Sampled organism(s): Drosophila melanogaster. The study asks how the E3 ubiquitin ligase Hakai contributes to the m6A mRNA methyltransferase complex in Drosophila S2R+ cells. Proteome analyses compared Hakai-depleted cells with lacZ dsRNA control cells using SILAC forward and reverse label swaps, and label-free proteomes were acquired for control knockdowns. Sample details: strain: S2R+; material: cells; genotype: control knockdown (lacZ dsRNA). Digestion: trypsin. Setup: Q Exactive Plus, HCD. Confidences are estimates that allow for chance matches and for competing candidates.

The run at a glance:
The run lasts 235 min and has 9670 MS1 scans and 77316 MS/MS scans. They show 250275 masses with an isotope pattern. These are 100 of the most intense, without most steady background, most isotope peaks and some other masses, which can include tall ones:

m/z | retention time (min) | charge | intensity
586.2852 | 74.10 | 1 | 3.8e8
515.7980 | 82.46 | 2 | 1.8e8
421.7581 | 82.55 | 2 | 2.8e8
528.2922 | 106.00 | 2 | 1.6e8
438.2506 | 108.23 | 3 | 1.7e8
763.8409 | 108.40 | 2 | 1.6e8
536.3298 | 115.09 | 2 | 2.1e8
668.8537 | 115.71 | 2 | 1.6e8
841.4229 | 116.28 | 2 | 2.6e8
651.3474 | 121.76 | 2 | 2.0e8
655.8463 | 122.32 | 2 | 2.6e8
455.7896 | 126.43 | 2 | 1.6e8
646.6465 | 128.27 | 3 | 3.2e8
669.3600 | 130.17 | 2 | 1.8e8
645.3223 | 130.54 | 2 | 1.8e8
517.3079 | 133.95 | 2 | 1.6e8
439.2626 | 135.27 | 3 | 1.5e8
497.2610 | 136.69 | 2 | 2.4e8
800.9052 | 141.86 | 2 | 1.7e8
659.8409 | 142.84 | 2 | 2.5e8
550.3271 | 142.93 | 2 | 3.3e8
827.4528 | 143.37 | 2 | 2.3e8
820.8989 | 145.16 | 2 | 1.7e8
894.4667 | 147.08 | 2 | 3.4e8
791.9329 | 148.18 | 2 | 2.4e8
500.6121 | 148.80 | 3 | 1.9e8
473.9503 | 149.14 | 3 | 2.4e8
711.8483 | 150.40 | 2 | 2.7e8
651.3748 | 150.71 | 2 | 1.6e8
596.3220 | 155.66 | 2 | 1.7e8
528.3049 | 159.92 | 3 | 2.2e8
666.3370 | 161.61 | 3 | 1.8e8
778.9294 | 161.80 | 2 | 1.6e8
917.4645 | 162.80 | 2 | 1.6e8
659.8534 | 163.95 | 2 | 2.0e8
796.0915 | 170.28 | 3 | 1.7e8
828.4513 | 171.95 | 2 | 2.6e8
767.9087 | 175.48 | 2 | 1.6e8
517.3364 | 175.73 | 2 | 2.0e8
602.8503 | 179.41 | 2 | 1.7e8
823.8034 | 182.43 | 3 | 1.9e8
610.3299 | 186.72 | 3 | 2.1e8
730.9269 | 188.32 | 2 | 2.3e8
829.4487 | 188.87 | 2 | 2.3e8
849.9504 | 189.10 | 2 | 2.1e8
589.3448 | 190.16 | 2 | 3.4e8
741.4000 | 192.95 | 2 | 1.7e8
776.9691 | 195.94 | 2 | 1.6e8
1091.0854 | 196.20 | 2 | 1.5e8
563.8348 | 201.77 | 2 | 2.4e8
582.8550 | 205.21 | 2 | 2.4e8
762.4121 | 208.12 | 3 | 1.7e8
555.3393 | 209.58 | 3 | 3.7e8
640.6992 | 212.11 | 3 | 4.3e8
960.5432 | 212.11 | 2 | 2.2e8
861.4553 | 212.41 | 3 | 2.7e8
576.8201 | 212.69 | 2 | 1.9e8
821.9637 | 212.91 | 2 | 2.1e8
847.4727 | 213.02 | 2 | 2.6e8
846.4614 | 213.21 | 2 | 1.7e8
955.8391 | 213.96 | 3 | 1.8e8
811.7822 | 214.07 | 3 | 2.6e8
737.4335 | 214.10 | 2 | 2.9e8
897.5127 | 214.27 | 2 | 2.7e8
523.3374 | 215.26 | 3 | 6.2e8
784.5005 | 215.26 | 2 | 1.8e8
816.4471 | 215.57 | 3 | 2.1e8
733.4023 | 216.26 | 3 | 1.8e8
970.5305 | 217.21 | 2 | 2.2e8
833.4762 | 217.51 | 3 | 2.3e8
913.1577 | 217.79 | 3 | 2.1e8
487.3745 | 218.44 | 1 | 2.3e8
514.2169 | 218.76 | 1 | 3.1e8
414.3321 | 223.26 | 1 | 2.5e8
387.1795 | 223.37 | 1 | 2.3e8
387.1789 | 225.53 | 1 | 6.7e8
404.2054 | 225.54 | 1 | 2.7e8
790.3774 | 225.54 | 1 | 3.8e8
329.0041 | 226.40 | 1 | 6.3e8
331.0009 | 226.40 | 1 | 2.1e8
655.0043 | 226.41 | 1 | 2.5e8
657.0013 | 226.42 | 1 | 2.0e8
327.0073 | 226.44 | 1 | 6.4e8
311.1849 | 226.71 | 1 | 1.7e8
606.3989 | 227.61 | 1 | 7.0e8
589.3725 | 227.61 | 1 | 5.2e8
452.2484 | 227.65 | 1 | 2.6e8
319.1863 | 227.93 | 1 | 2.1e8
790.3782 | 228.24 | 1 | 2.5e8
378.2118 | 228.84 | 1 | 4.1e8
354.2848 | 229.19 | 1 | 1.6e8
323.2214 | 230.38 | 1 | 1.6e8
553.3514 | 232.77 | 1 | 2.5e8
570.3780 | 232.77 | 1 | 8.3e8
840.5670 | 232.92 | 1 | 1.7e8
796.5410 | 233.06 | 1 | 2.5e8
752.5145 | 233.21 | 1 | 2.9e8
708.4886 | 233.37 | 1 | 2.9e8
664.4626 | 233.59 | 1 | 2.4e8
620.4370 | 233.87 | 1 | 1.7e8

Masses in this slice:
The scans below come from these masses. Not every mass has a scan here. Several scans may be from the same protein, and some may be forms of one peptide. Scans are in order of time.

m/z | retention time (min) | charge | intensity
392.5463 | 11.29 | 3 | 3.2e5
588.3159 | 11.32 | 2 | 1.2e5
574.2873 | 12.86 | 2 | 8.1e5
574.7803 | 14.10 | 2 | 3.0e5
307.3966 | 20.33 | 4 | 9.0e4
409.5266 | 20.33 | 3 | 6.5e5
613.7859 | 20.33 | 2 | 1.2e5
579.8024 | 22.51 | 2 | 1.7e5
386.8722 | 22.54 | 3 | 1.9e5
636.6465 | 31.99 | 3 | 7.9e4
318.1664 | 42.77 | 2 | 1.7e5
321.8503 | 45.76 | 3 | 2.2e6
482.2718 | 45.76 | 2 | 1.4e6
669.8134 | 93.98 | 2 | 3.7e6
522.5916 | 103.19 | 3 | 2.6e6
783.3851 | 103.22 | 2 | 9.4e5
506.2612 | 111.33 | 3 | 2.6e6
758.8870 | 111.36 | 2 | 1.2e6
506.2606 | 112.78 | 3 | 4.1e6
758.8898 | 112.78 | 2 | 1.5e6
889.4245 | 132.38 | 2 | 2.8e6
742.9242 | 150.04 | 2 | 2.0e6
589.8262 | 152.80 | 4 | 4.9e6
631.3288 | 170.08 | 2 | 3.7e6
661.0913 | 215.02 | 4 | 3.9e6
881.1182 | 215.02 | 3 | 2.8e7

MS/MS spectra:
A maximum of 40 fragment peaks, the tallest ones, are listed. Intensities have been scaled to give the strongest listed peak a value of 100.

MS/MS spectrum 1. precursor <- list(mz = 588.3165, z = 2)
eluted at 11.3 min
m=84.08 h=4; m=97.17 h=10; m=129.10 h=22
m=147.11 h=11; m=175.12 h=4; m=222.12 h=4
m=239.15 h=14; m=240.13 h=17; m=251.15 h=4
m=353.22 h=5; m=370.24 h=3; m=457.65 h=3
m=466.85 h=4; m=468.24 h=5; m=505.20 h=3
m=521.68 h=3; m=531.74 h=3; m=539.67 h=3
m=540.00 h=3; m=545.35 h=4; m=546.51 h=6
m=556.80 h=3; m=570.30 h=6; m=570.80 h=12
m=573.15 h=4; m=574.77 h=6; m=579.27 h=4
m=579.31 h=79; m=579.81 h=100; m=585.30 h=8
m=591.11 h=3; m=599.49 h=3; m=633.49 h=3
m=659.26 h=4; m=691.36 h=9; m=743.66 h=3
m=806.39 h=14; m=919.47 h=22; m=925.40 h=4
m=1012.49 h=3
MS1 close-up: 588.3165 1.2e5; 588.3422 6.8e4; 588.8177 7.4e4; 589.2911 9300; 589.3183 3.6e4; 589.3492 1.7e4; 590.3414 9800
Call: QKLDAEKSEK, probability 90%
Protein: Aluminum tubes, isoform G (alt, Q960Y8)
Peak annotations:
84.08 imm(K-NH3)
129.10 y(1)-H2O
147.11 y(1)
239.15 b(2)-H2O
240.13 b(2)-NH3
353.22 b(3)-NH3
370.24 b(3)
468.24 b(4)-NH3
579.31 parent-H2O^2
579.81 parent-NH3^2
691.36 y(6)
806.39 y(7)
919.47 y(8)
1012.49 b(9)-NH3

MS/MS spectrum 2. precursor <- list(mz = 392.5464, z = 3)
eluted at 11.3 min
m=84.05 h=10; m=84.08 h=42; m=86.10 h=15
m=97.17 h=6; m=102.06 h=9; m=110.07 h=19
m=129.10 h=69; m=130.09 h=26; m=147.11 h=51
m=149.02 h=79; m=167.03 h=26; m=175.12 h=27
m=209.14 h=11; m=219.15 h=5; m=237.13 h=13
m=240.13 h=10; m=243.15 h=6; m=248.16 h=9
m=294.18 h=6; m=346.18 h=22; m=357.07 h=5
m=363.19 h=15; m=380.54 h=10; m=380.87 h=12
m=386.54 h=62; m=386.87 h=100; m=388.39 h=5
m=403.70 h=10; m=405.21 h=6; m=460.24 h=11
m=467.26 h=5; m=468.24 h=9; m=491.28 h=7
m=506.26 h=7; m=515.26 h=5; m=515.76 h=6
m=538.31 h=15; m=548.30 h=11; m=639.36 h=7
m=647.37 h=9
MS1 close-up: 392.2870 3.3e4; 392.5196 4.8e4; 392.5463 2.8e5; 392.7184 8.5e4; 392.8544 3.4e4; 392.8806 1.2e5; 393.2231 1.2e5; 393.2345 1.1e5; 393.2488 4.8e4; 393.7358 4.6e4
Call: QKLDAEKSEK, probability 99%
Protein: Aluminum tubes, isoform G (alt, Q960Y8)
Peak annotations:
84.05 imm(E-H2O)
84.08 imm(K-NH3)
86.10 imm(L/I)
102.06 imm(E)
129.10 y(1)-H2O
130.09 y(1)-NH3
147.11 y(1)
240.13 b(2)-NH3
346.18 y(6)^2
363.19 y(3)
386.54 parent-H2O^3
386.87 parent-NH3^3
403.70 y(7)^2
460.24 y(8)^2
467.26 b(4)-H2O
468.24 b(4)-NH3
491.28 y(4)
506.26 b(9)-H2O^2
515.26 b(9)^2

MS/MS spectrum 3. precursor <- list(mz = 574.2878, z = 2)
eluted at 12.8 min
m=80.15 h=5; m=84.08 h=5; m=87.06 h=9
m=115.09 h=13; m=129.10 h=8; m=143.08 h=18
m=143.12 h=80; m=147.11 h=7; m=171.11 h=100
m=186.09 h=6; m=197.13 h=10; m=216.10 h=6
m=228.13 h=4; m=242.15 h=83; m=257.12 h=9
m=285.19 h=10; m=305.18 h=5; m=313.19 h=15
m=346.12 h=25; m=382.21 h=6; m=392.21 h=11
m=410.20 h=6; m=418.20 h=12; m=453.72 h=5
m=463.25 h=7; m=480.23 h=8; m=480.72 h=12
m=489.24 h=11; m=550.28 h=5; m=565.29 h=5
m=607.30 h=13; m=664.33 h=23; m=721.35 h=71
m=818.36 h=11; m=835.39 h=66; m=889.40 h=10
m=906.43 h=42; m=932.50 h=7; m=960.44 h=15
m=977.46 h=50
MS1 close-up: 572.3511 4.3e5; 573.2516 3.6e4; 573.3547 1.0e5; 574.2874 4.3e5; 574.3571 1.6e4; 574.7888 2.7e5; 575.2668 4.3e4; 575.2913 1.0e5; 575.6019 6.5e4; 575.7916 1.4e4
Call: AVAANGGGSASSAK, probability 99%
Protein: Aluminum tubes, isoform G (alt, Q960Y8)
Peak annotations:
84.08 imm(K-NH3)
87.06 imm(N)
115.09 internal AA-CO
129.10 y(1)-H2O
143.08 internal AA
143.12 a(2)
147.11 y(1)
171.11 b(2)
186.09 internal AN
216.10 internal GSA
242.15 b(3)
257.12 internal AAN
285.19 a(4)
305.18 y(3)
313.19 b(4)
392.21 y(4)
410.20 b(5)-NH3
418.20 y(10)^2
453.72 y(11)^2
463.25 y(5)
480.23 y(12)-H2O^2
480.72 y(12)-NH3^2
489.24 y(12)^2
550.28 y(6)
607.30 y(7)
664.33 y(8)
721.35 y(9)
818.36 y(10)-NH3
835.39 y(10)
889.40 y(11)-NH3
906.43 y(11)
960.44 y(12)-NH3
977.46 y(12)

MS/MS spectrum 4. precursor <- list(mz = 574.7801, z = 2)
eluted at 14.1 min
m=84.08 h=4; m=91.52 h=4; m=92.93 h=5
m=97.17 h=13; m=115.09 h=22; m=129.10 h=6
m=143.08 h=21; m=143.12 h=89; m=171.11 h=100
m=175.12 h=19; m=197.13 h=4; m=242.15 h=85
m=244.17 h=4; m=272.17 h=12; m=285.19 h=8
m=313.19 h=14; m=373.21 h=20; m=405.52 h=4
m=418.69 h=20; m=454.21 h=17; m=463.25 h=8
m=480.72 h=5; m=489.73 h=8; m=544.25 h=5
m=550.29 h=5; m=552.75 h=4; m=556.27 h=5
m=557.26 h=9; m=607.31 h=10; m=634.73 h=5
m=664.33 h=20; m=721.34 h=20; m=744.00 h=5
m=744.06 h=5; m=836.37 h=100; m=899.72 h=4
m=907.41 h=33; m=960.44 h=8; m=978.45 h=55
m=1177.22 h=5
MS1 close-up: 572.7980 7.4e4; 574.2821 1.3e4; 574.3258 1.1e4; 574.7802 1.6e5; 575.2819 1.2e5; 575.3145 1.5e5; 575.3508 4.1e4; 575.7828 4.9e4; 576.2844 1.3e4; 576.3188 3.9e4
Compared with scan 3, the neutral mass is about 0.98 Da heavier. Shared peaks include scan 3's b(2), b(3), b(4), y(5), y(6), y(7), y(8) and y(9). Shifted by that mass, divided by the ion's charge: that scan's y(10) to 836.37, y(10)^2 to 418.69, y(11) to 907.41, y(11)^2 to 454.21, y(12) to 978.45.
Call: AVAAN(deam)GGGSASSAK, probability 99%
Protein: Aluminum tubes, isoform G (alt, Q960Y8)
Peak annotations:
84.08 imm(K-NH3)
115.09 internal AA-CO
129.10 y(1)-H2O
143.08 internal AA
143.12 a(2)
171.11 b(2)
242.15 b(3)
285.19 a(4)
313.19 b(4)
418.69 y(10)^2
454.21 y(11)^2
463.25 y(5)
480.72 y(12)-H2O^2
489.73 y(12)^2
550.29 y(6)
607.31 y(7)
664.33 y(8)
721.34 y(9)
836.37 y(10)
907.41 y(11)
960.44 y(12)-H2O
978.45 y(12)

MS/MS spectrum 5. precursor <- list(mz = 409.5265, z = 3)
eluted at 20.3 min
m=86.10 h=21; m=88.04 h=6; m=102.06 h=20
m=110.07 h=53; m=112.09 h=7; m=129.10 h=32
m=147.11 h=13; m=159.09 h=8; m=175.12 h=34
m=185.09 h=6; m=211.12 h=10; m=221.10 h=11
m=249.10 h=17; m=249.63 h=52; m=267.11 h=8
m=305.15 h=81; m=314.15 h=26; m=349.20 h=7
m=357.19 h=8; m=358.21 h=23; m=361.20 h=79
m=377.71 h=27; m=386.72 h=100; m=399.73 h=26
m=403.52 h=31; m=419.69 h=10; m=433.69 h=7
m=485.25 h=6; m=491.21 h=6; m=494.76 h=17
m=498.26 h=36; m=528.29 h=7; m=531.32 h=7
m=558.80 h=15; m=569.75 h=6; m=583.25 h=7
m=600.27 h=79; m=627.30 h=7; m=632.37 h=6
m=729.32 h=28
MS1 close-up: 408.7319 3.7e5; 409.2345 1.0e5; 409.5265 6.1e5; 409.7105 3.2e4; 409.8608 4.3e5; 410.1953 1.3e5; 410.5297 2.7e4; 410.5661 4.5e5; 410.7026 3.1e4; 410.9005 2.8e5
Call: AREQDEHWR, probability 99%
Protein: Aluminum tubes, isoform G (alt, Q960Y8)
Peak annotations:
88.04 imm(D)
102.06 imm(E)
110.07 imm(H)
112.09 imm(R-NH3)
159.09 imm(W)
175.12 y(1)
211.12 b(2)-NH3
249.10 internal EH-H2O
249.63 y(3)^2
267.11 internal EH
305.15 y(4)-H2O^2
314.15 y(4)^2
357.19 b(3)
361.20 y(2)
403.52 parent-H2O^3
433.69 b(7)^2
485.25 b(4)
491.21 y(7)-H2O^2
498.26 y(3)
569.75 y(8)-NH3^2
583.25 b(5)-NH3
600.27 b(5)
627.30 y(4)
729.32 b(6)

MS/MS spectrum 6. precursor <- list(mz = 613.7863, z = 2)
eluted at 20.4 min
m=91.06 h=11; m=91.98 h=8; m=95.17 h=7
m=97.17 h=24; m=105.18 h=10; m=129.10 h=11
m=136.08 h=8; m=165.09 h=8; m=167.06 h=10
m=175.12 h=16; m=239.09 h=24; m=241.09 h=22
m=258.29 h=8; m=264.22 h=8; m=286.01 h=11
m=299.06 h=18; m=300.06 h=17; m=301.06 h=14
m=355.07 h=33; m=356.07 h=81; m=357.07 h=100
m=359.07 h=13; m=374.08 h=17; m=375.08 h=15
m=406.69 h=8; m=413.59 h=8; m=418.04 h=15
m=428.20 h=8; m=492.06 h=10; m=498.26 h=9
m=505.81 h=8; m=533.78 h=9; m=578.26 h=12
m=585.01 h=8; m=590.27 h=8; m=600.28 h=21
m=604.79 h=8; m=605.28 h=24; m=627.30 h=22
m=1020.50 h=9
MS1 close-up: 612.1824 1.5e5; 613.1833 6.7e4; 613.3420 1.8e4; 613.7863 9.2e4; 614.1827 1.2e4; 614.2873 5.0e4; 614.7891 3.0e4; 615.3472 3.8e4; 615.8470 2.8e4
The same neutral mass as scan 5, at another charge and at about the same time. Recurring here: scan 5's b(5), y(1), y(3) and y(4).
Call: AREQDEHWR, probability 95%
Protein: Aluminum tubes, isoform G (alt, Q960Y8)
Peak annotations:
175.12 y(1)
498.26 y(3)
600.28 b(5)
605.28 parent-NH3^2
627.30 y(4)

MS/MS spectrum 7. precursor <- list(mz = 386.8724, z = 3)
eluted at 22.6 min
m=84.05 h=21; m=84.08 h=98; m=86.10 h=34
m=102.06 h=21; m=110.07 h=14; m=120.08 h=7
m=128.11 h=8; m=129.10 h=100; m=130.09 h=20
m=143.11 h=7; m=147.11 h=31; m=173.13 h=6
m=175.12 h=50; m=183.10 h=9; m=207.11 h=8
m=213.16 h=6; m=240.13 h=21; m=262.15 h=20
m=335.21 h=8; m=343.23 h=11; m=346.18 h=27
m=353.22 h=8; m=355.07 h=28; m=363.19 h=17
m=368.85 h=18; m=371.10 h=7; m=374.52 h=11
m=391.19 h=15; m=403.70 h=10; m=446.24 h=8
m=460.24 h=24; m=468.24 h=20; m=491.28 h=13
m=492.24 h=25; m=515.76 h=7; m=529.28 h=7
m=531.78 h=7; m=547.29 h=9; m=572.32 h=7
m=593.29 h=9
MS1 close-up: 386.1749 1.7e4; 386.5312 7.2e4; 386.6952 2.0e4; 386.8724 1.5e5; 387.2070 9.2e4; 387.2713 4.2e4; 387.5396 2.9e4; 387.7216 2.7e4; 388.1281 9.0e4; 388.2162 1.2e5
Compared with scan 2, the neutral mass is about 17.02 Da lighter. The peaks in common include that scan's y(1), y(3), y(4), y(6)^2, y(7)^2 and y(8)^2.
Call: (pyro)-QKLDAEKSEK, probability 99%
Protein: Aluminum tubes, isoform G (alt, Q960Y8)
Peak annotations:
84.05 a(1)
84.08 imm(K-NH3)
86.10 imm(L/I)
102.06 imm(E)
129.10 y(1)-H2O
130.09 y(1)-NH3
147.11 y(1)
240.13 b(2)
335.21 b(3)-H2O
346.18 y(6)^2
353.22 b(3)
363.19 y(3)
403.70 y(7)^2
460.24 y(8)^2
468.24 b(4)
491.28 y(4)

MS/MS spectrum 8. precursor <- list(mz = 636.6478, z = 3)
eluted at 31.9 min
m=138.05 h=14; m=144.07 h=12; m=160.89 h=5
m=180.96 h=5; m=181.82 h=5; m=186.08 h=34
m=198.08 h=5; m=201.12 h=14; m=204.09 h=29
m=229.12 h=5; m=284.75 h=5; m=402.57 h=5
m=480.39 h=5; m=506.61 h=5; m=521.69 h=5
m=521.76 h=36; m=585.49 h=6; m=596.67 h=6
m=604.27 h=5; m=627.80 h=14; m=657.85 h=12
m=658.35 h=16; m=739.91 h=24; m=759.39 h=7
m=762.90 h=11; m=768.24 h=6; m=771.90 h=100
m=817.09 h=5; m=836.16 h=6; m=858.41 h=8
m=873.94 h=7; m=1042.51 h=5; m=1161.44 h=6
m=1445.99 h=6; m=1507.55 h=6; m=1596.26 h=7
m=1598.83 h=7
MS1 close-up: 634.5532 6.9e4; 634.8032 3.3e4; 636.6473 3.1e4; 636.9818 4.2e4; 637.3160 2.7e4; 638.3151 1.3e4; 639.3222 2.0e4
Call: none found

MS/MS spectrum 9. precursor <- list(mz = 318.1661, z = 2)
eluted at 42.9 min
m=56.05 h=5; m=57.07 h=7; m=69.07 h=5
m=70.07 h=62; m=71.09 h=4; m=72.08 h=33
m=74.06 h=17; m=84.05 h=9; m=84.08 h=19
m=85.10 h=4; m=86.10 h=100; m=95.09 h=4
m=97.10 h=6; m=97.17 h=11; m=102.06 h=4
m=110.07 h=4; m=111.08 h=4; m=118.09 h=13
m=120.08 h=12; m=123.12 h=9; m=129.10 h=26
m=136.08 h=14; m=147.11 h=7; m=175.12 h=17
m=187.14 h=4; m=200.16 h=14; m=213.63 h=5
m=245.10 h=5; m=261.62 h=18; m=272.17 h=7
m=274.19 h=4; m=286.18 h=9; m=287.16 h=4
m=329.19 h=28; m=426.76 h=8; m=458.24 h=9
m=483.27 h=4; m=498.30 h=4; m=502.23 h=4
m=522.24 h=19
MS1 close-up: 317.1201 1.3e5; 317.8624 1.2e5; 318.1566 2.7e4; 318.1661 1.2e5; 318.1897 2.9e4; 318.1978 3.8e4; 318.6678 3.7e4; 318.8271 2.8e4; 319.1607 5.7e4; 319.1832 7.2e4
Call: unknown

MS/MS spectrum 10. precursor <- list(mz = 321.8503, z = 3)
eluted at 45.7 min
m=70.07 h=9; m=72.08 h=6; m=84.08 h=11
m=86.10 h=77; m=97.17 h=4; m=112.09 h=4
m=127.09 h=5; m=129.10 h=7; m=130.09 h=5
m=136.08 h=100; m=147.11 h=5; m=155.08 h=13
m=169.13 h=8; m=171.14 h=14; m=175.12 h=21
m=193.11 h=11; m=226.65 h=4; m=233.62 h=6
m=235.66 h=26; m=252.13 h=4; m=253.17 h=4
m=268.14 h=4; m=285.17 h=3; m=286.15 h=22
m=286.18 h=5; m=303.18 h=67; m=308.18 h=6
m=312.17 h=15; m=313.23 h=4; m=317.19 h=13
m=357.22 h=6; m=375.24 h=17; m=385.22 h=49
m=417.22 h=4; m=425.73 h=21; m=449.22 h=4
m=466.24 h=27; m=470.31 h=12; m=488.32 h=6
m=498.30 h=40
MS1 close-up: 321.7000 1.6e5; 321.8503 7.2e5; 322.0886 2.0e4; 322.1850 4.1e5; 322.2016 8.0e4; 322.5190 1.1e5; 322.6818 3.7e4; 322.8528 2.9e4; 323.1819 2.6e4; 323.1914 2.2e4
Call: IRDLYQR, probability 99%
Protein: Aluminum tubes, isoform G (alt, Q960Y8)
Peak annotations:
86.10 imm(L/I)
112.09 imm(R-NH3)
127.09 b(2)-NH3^2
136.08 imm(Y)
175.12 y(1)
193.11 b(3)^2
233.62 y(3)^2
253.17 b(2)-NH3
285.17 y(2)-H2O
286.15 y(2)-NH3
303.18 y(2)
357.22 a(3)
385.22 b(3)
417.22 y(6)-NH3^2
425.73 y(6)^2
449.22 y(3)-NH3
466.24 y(3)
470.31 a(4)
498.30 b(4)

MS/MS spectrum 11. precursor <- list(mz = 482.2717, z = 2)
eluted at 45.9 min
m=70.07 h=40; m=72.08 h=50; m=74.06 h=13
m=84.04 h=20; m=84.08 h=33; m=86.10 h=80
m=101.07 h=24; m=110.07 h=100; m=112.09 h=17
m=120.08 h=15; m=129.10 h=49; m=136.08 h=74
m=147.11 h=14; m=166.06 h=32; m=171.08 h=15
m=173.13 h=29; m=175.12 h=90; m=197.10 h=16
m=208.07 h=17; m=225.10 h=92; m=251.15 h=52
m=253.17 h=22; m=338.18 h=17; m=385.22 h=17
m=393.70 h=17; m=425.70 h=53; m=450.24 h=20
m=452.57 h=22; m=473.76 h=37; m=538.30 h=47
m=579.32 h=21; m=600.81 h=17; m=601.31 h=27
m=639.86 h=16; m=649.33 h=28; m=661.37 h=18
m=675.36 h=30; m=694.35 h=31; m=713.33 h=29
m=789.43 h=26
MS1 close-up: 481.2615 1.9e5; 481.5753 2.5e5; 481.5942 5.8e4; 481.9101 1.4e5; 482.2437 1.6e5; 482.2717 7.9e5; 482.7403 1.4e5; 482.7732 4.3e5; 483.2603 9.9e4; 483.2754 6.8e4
Call: IRDLYQR, probability 95%
Protein: Aluminum tubes, isoform G (alt, Q960Y8)
Peak annotations:
84.04 imm(Q-NH3)
86.10 imm(L/I)
101.07 imm(Q)
112.09 imm(R-NH3)
136.08 imm(Y)
175.12 y(1)
253.17 b(2)-NH3
385.22 b(3)
473.76 parent-NH3^2
579.32 y(4)
661.37 b(5)
694.35 y(5)
789.43 b(6)

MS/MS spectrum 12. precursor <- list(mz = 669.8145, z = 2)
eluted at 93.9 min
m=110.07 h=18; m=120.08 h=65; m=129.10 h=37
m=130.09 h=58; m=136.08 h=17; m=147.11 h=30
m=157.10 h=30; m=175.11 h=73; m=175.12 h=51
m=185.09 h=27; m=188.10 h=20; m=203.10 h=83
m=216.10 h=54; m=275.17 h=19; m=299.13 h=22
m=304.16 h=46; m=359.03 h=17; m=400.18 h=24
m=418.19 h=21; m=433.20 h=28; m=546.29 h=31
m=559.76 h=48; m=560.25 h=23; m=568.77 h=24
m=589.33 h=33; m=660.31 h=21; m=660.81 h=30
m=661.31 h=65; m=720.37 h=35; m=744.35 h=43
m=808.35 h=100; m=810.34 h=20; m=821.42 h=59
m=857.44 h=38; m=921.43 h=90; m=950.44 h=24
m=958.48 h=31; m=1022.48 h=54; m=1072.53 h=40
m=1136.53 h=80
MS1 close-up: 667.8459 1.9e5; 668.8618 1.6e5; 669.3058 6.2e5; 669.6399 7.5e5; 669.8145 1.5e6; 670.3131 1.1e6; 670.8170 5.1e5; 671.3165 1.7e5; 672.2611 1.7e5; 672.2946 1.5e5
Call: TTNTLM(ox)DLEER, probability 99%
Protein: Aluminum tubes, isoform G (alt, Q960Y8)
Peak annotations:
175.11 a(2)
175.12 y(1)
185.09 b(2)-H2O
188.10 internal TN-CO
203.10 b(2)
216.10 internal TN
299.13 b(3)-H2O
304.16 y(2)
400.18 b(4)-H2O
418.19 b(4)
433.20 y(3)
546.29 y(4)
559.76 y(9)-H2O^2
560.25 y(9)-NH3^2
568.77 y(9)^2
660.81 parent-H2O^2
661.31 y(5)
744.35 y(6)-CH4SO
808.35 y(6)
857.44 y(7)-CH4SO
921.43 y(7)
958.48 y(8)-CH4SO
1022.48 y(8)
1072.53 y(9)-CH4SO
1136.53 y(9)

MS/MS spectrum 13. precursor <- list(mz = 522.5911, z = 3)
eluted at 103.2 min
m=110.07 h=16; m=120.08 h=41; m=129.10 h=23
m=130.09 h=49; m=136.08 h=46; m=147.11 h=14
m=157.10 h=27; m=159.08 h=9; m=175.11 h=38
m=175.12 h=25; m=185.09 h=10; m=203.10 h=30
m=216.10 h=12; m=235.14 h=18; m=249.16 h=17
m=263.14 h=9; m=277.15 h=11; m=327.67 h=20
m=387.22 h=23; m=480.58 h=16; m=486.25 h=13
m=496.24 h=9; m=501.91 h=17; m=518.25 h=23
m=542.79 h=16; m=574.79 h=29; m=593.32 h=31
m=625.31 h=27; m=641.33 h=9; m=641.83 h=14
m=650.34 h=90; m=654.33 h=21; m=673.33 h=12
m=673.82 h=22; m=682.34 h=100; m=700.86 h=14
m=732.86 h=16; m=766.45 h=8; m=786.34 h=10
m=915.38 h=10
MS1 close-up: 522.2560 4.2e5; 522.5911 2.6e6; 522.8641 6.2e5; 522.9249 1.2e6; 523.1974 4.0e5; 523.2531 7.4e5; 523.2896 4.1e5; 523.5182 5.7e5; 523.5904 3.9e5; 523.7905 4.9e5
Against scan 12, this peptide measures about 227.14 Da heavier. The peaks in common include that scan's b(2) and y(1). Moved by the same mass, divided by the ion's charge: scan 12's y(9)^2 to 682.34 (y(11)^2 here).
Call: TTNTLM(ox)DLEERAR, probability 99%
Protein: Aluminum tubes, isoform G (alt, Q960Y8)
Peak annotations:
175.11 a(2)
175.12 y(1)
185.09 b(2)-H2O
203.10 b(2)
387.22 y(6)^2
486.25 y(8)-CH4SO^2
518.25 y(8)^2
542.79 y(9)-CH4SO^2
574.79 y(9)^2
593.32 y(10)-CH4SO^2
625.31 y(10)^2
650.34 y(11)-CH4SO^2
673.33 y(11)-H2O^2
673.82 y(11)-NH3^2
682.34 y(11)^2
700.86 y(12)-CH4SO^2
732.86 y(12)^2

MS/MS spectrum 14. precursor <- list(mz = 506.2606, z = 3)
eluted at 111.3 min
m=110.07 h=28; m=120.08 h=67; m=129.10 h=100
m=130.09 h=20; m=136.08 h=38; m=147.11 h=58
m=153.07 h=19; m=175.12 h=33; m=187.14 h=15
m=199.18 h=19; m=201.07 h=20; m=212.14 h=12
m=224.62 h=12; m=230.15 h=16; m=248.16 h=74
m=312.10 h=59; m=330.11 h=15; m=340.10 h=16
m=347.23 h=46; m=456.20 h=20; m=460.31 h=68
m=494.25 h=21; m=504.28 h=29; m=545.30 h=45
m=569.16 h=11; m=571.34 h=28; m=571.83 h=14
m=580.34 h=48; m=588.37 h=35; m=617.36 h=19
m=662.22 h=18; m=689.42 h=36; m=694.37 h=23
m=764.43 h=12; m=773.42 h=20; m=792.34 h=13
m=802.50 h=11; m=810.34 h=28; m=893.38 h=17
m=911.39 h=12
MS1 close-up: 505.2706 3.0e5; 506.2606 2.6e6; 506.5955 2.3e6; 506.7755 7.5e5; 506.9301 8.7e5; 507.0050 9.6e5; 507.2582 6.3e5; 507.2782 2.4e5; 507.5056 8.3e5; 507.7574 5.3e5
Call: EC(nem)NDKLTQLVTK, probability 99%
Protein: Aluminum tubes, isoform G (alt, Q960Y8)
Peak annotations:
129.10 y(1)-H2O
130.09 y(1)-NH3
147.11 y(1)
230.15 y(2)-H2O
248.16 y(2)
330.11 a(2)
340.10 b(2)-H2O
347.23 y(3)
456.20 b(7)-H2O^2
460.31 y(4)
569.16 b(4)-H2O
571.34 y(5)-NH3
571.83 y(10)-NH3^2
580.34 y(10)^2
588.37 y(5)
689.42 y(6)
694.37 y(11)^2
802.50 y(7)
810.34 b(6)-H2O
911.39 b(7)-H2O

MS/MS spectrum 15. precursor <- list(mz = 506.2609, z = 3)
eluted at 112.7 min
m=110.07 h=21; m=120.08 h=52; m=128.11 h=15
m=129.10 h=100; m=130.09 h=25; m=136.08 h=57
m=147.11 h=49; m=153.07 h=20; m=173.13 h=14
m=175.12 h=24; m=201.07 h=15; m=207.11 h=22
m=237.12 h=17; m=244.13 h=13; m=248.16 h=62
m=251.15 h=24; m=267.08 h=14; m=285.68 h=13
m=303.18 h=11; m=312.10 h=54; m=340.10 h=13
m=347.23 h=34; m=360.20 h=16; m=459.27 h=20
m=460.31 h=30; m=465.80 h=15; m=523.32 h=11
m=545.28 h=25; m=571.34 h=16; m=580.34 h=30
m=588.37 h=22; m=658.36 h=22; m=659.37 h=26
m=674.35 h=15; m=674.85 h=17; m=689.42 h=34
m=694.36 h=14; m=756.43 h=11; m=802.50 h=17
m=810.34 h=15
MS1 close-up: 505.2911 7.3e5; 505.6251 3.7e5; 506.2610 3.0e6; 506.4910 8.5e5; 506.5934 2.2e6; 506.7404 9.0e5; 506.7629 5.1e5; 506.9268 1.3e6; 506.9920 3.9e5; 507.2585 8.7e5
The same precursor as scan 14. The peaks in common include scan 14's y(2), y(3), y(4), y(5), y(6), y(7), y(10)^2 and y(11)^2.
Call: EC(nem)NDKLTQLVTK, probability 99%
Protein: Aluminum tubes, isoform G (alt, Q960Y8)
Peak annotations:
129.10 y(1)-H2O
130.09 y(1)-NH3
147.11 y(1)
248.16 y(2)
285.68 y(5)-H2O^2
340.10 b(2)-H2O
347.23 y(3)
460.31 y(4)
465.80 y(8)^2
523.32 y(9)^2
571.34 y(5)-NH3
580.34 y(10)^2
588.37 y(5)
689.42 y(6)
694.36 y(11)^2
802.50 y(7)
810.34 b(6)-H2O

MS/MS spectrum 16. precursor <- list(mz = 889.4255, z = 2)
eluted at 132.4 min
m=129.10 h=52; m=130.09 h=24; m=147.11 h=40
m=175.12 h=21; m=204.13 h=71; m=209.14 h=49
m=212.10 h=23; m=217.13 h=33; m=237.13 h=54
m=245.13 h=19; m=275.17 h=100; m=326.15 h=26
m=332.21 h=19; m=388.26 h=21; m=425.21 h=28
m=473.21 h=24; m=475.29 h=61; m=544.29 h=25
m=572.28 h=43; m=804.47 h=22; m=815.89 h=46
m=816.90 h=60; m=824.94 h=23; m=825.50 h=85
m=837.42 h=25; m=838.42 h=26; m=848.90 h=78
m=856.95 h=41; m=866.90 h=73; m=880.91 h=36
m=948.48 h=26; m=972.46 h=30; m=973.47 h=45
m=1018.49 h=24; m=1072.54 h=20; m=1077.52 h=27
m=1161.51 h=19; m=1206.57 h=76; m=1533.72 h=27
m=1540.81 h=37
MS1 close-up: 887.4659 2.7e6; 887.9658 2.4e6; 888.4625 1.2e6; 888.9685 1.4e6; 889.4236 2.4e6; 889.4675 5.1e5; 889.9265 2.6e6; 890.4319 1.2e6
Call: unknown

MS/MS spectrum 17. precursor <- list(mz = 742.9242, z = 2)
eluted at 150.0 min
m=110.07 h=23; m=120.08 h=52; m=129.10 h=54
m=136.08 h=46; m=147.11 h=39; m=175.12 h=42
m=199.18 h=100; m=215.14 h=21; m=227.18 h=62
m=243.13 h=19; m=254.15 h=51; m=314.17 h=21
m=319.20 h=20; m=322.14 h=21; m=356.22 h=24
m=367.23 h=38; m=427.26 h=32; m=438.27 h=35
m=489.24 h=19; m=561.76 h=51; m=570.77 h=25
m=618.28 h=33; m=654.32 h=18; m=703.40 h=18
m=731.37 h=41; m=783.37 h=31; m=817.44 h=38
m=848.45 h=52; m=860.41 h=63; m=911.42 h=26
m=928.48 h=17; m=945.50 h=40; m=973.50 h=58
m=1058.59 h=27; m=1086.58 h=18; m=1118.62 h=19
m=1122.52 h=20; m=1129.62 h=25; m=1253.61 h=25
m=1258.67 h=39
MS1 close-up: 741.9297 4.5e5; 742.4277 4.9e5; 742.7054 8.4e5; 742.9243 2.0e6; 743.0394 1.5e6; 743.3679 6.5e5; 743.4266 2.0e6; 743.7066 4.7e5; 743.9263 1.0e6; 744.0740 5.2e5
Call: LIEALQNAEALTAK, probability 90%
Protein: Aluminum tubes, isoform G (alt, Q960Y8)
Peak annotations:
129.10 y(1)-H2O
147.11 y(1)
199.18 a(2)
227.18 b(2)
314.17 internal IEA
319.20 y(3)
356.22 b(3)
427.26 b(4)
703.40 y(7)
817.44 y(8)
928.48 y(9)-NH3
945.50 y(9)
1058.59 y(10)
1129.62 y(11)
1258.67 y(12)

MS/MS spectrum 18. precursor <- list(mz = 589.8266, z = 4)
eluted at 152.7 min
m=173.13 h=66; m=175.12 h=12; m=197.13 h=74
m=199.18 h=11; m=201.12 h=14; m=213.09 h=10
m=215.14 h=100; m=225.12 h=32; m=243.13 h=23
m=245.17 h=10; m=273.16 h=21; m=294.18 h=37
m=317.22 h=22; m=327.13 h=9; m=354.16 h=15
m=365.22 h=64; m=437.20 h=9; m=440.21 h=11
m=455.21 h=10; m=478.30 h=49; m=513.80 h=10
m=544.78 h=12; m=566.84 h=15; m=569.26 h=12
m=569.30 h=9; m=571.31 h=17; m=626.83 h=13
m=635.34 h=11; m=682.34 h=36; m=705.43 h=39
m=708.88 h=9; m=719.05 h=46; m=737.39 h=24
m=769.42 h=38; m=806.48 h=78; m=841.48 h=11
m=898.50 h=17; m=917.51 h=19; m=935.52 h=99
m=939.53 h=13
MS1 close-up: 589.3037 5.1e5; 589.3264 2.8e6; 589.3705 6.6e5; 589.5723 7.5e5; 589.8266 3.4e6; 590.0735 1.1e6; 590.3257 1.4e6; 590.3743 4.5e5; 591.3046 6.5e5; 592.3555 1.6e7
Call: no reliable match

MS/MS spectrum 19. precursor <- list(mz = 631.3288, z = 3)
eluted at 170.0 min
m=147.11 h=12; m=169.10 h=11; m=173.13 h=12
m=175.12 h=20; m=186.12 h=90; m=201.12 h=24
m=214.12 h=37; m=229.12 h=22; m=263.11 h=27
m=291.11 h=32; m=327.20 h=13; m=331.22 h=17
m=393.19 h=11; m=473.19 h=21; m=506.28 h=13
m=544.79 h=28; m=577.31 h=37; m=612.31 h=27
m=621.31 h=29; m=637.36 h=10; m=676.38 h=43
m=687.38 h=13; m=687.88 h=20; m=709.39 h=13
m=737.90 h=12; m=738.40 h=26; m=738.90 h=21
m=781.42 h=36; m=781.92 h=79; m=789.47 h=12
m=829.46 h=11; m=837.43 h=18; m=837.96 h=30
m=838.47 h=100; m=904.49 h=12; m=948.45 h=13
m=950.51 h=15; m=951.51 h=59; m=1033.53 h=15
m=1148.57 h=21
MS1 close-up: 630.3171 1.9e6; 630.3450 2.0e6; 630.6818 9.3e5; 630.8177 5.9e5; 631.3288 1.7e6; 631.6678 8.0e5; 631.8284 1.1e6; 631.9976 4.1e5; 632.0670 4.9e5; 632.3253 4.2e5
Call: no confident match
Some peaks fit a peptide that may have been co-isolated: LDEDIVALMSR, charge 2, m/z 631.33; its peaks: y(1) 175.12, b(2) 229.12, y(3) 393.19, b(4) 473.19, y(4) 506.28, y(5) 577.31, y(6) 676.38, y(7) 789.47, y(8) 904.49, y(9) 1033.53, y(10) 1148.57

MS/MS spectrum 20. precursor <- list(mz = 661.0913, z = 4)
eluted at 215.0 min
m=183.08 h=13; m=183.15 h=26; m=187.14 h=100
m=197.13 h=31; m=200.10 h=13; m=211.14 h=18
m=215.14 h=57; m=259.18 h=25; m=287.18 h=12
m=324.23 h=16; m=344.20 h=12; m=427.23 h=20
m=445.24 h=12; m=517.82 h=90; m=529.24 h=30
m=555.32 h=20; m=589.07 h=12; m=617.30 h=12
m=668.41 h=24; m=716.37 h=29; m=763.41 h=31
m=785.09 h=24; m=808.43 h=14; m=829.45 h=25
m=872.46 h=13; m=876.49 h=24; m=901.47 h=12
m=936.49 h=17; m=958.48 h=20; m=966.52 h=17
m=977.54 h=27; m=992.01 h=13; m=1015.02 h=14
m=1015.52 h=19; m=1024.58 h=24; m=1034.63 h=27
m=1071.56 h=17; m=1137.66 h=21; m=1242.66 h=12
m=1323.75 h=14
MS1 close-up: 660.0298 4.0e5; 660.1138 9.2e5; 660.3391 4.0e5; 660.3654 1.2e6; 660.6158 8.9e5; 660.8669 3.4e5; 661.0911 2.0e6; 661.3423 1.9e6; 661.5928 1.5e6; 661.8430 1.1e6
Call: AQSGNALQASFDQWLEQVLATHVK, probability 90%
Protein: Aluminum tubes, isoform G (alt, Q960Y8)
Peak annotations:
183.08 b(2)-NH3
200.10 b(2)
529.24 b(6)
555.32 y(5)
668.41 y(6)
936.49 y(16)^2
992.01 y(17)-NH3^2
1024.58 y(9)
1137.66 y(10)
1323.75 y(11)

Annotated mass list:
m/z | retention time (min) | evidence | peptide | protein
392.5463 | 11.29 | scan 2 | QKLDAEKSEK | alt
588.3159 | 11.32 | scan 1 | QKLDAEKSEK | alt
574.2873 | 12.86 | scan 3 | AVAANGGGSASSAK | alt
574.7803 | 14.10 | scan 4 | AVAAN(deam)GGGSASSAK | alt
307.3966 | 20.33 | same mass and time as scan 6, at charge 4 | AREQDEHWR | alt
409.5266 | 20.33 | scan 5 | AREQDEHWR | alt
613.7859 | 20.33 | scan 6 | AREQDEHWR | alt
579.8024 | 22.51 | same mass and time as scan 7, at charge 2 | (pyro)-QKLDAEKSEK | alt
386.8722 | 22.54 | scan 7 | (pyro)-QKLDAEKSEK | alt
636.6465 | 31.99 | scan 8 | no label | -
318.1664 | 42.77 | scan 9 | no label | -
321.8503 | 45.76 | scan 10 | IRDLYQR | alt
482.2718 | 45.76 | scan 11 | IRDLYQR | alt
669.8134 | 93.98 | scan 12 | TTNTLM(ox)DLEER | alt
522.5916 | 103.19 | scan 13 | TTNTLM(ox)DLEERAR | alt
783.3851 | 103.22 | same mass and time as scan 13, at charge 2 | TTNTLM(ox)DLEERAR | alt
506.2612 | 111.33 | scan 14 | EC(nem)NDKLTQLVTK | alt
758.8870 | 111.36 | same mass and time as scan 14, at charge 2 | EC(nem)NDKLTQLVTK | alt
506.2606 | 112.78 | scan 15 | EC(nem)NDKLTQLVTK | alt
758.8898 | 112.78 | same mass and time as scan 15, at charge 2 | EC(nem)NDKLTQLVTK | alt
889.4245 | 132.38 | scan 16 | no label | -
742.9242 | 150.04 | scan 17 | LIEALQNAEALTAK | alt
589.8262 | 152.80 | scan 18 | no label | -
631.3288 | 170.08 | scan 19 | no label | -
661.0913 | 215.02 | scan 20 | AQSGNALQASFDQWLEQVLATHVK | alt
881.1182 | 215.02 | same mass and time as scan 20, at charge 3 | AQSGNALQASFDQWLEQVLATHVK | alt

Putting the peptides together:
- Scans 1, 2, 3, 4, 5, 6, 7, 10, 11, 12, 13, 14, 15, 17 and 20: 9 peptides of Aluminum tubes, isoform G (alt, Q960Y8). These scans cover residues 658-671, 694-707, 713-719, 727-750, 758-767 and 822-853 of its 874 residues.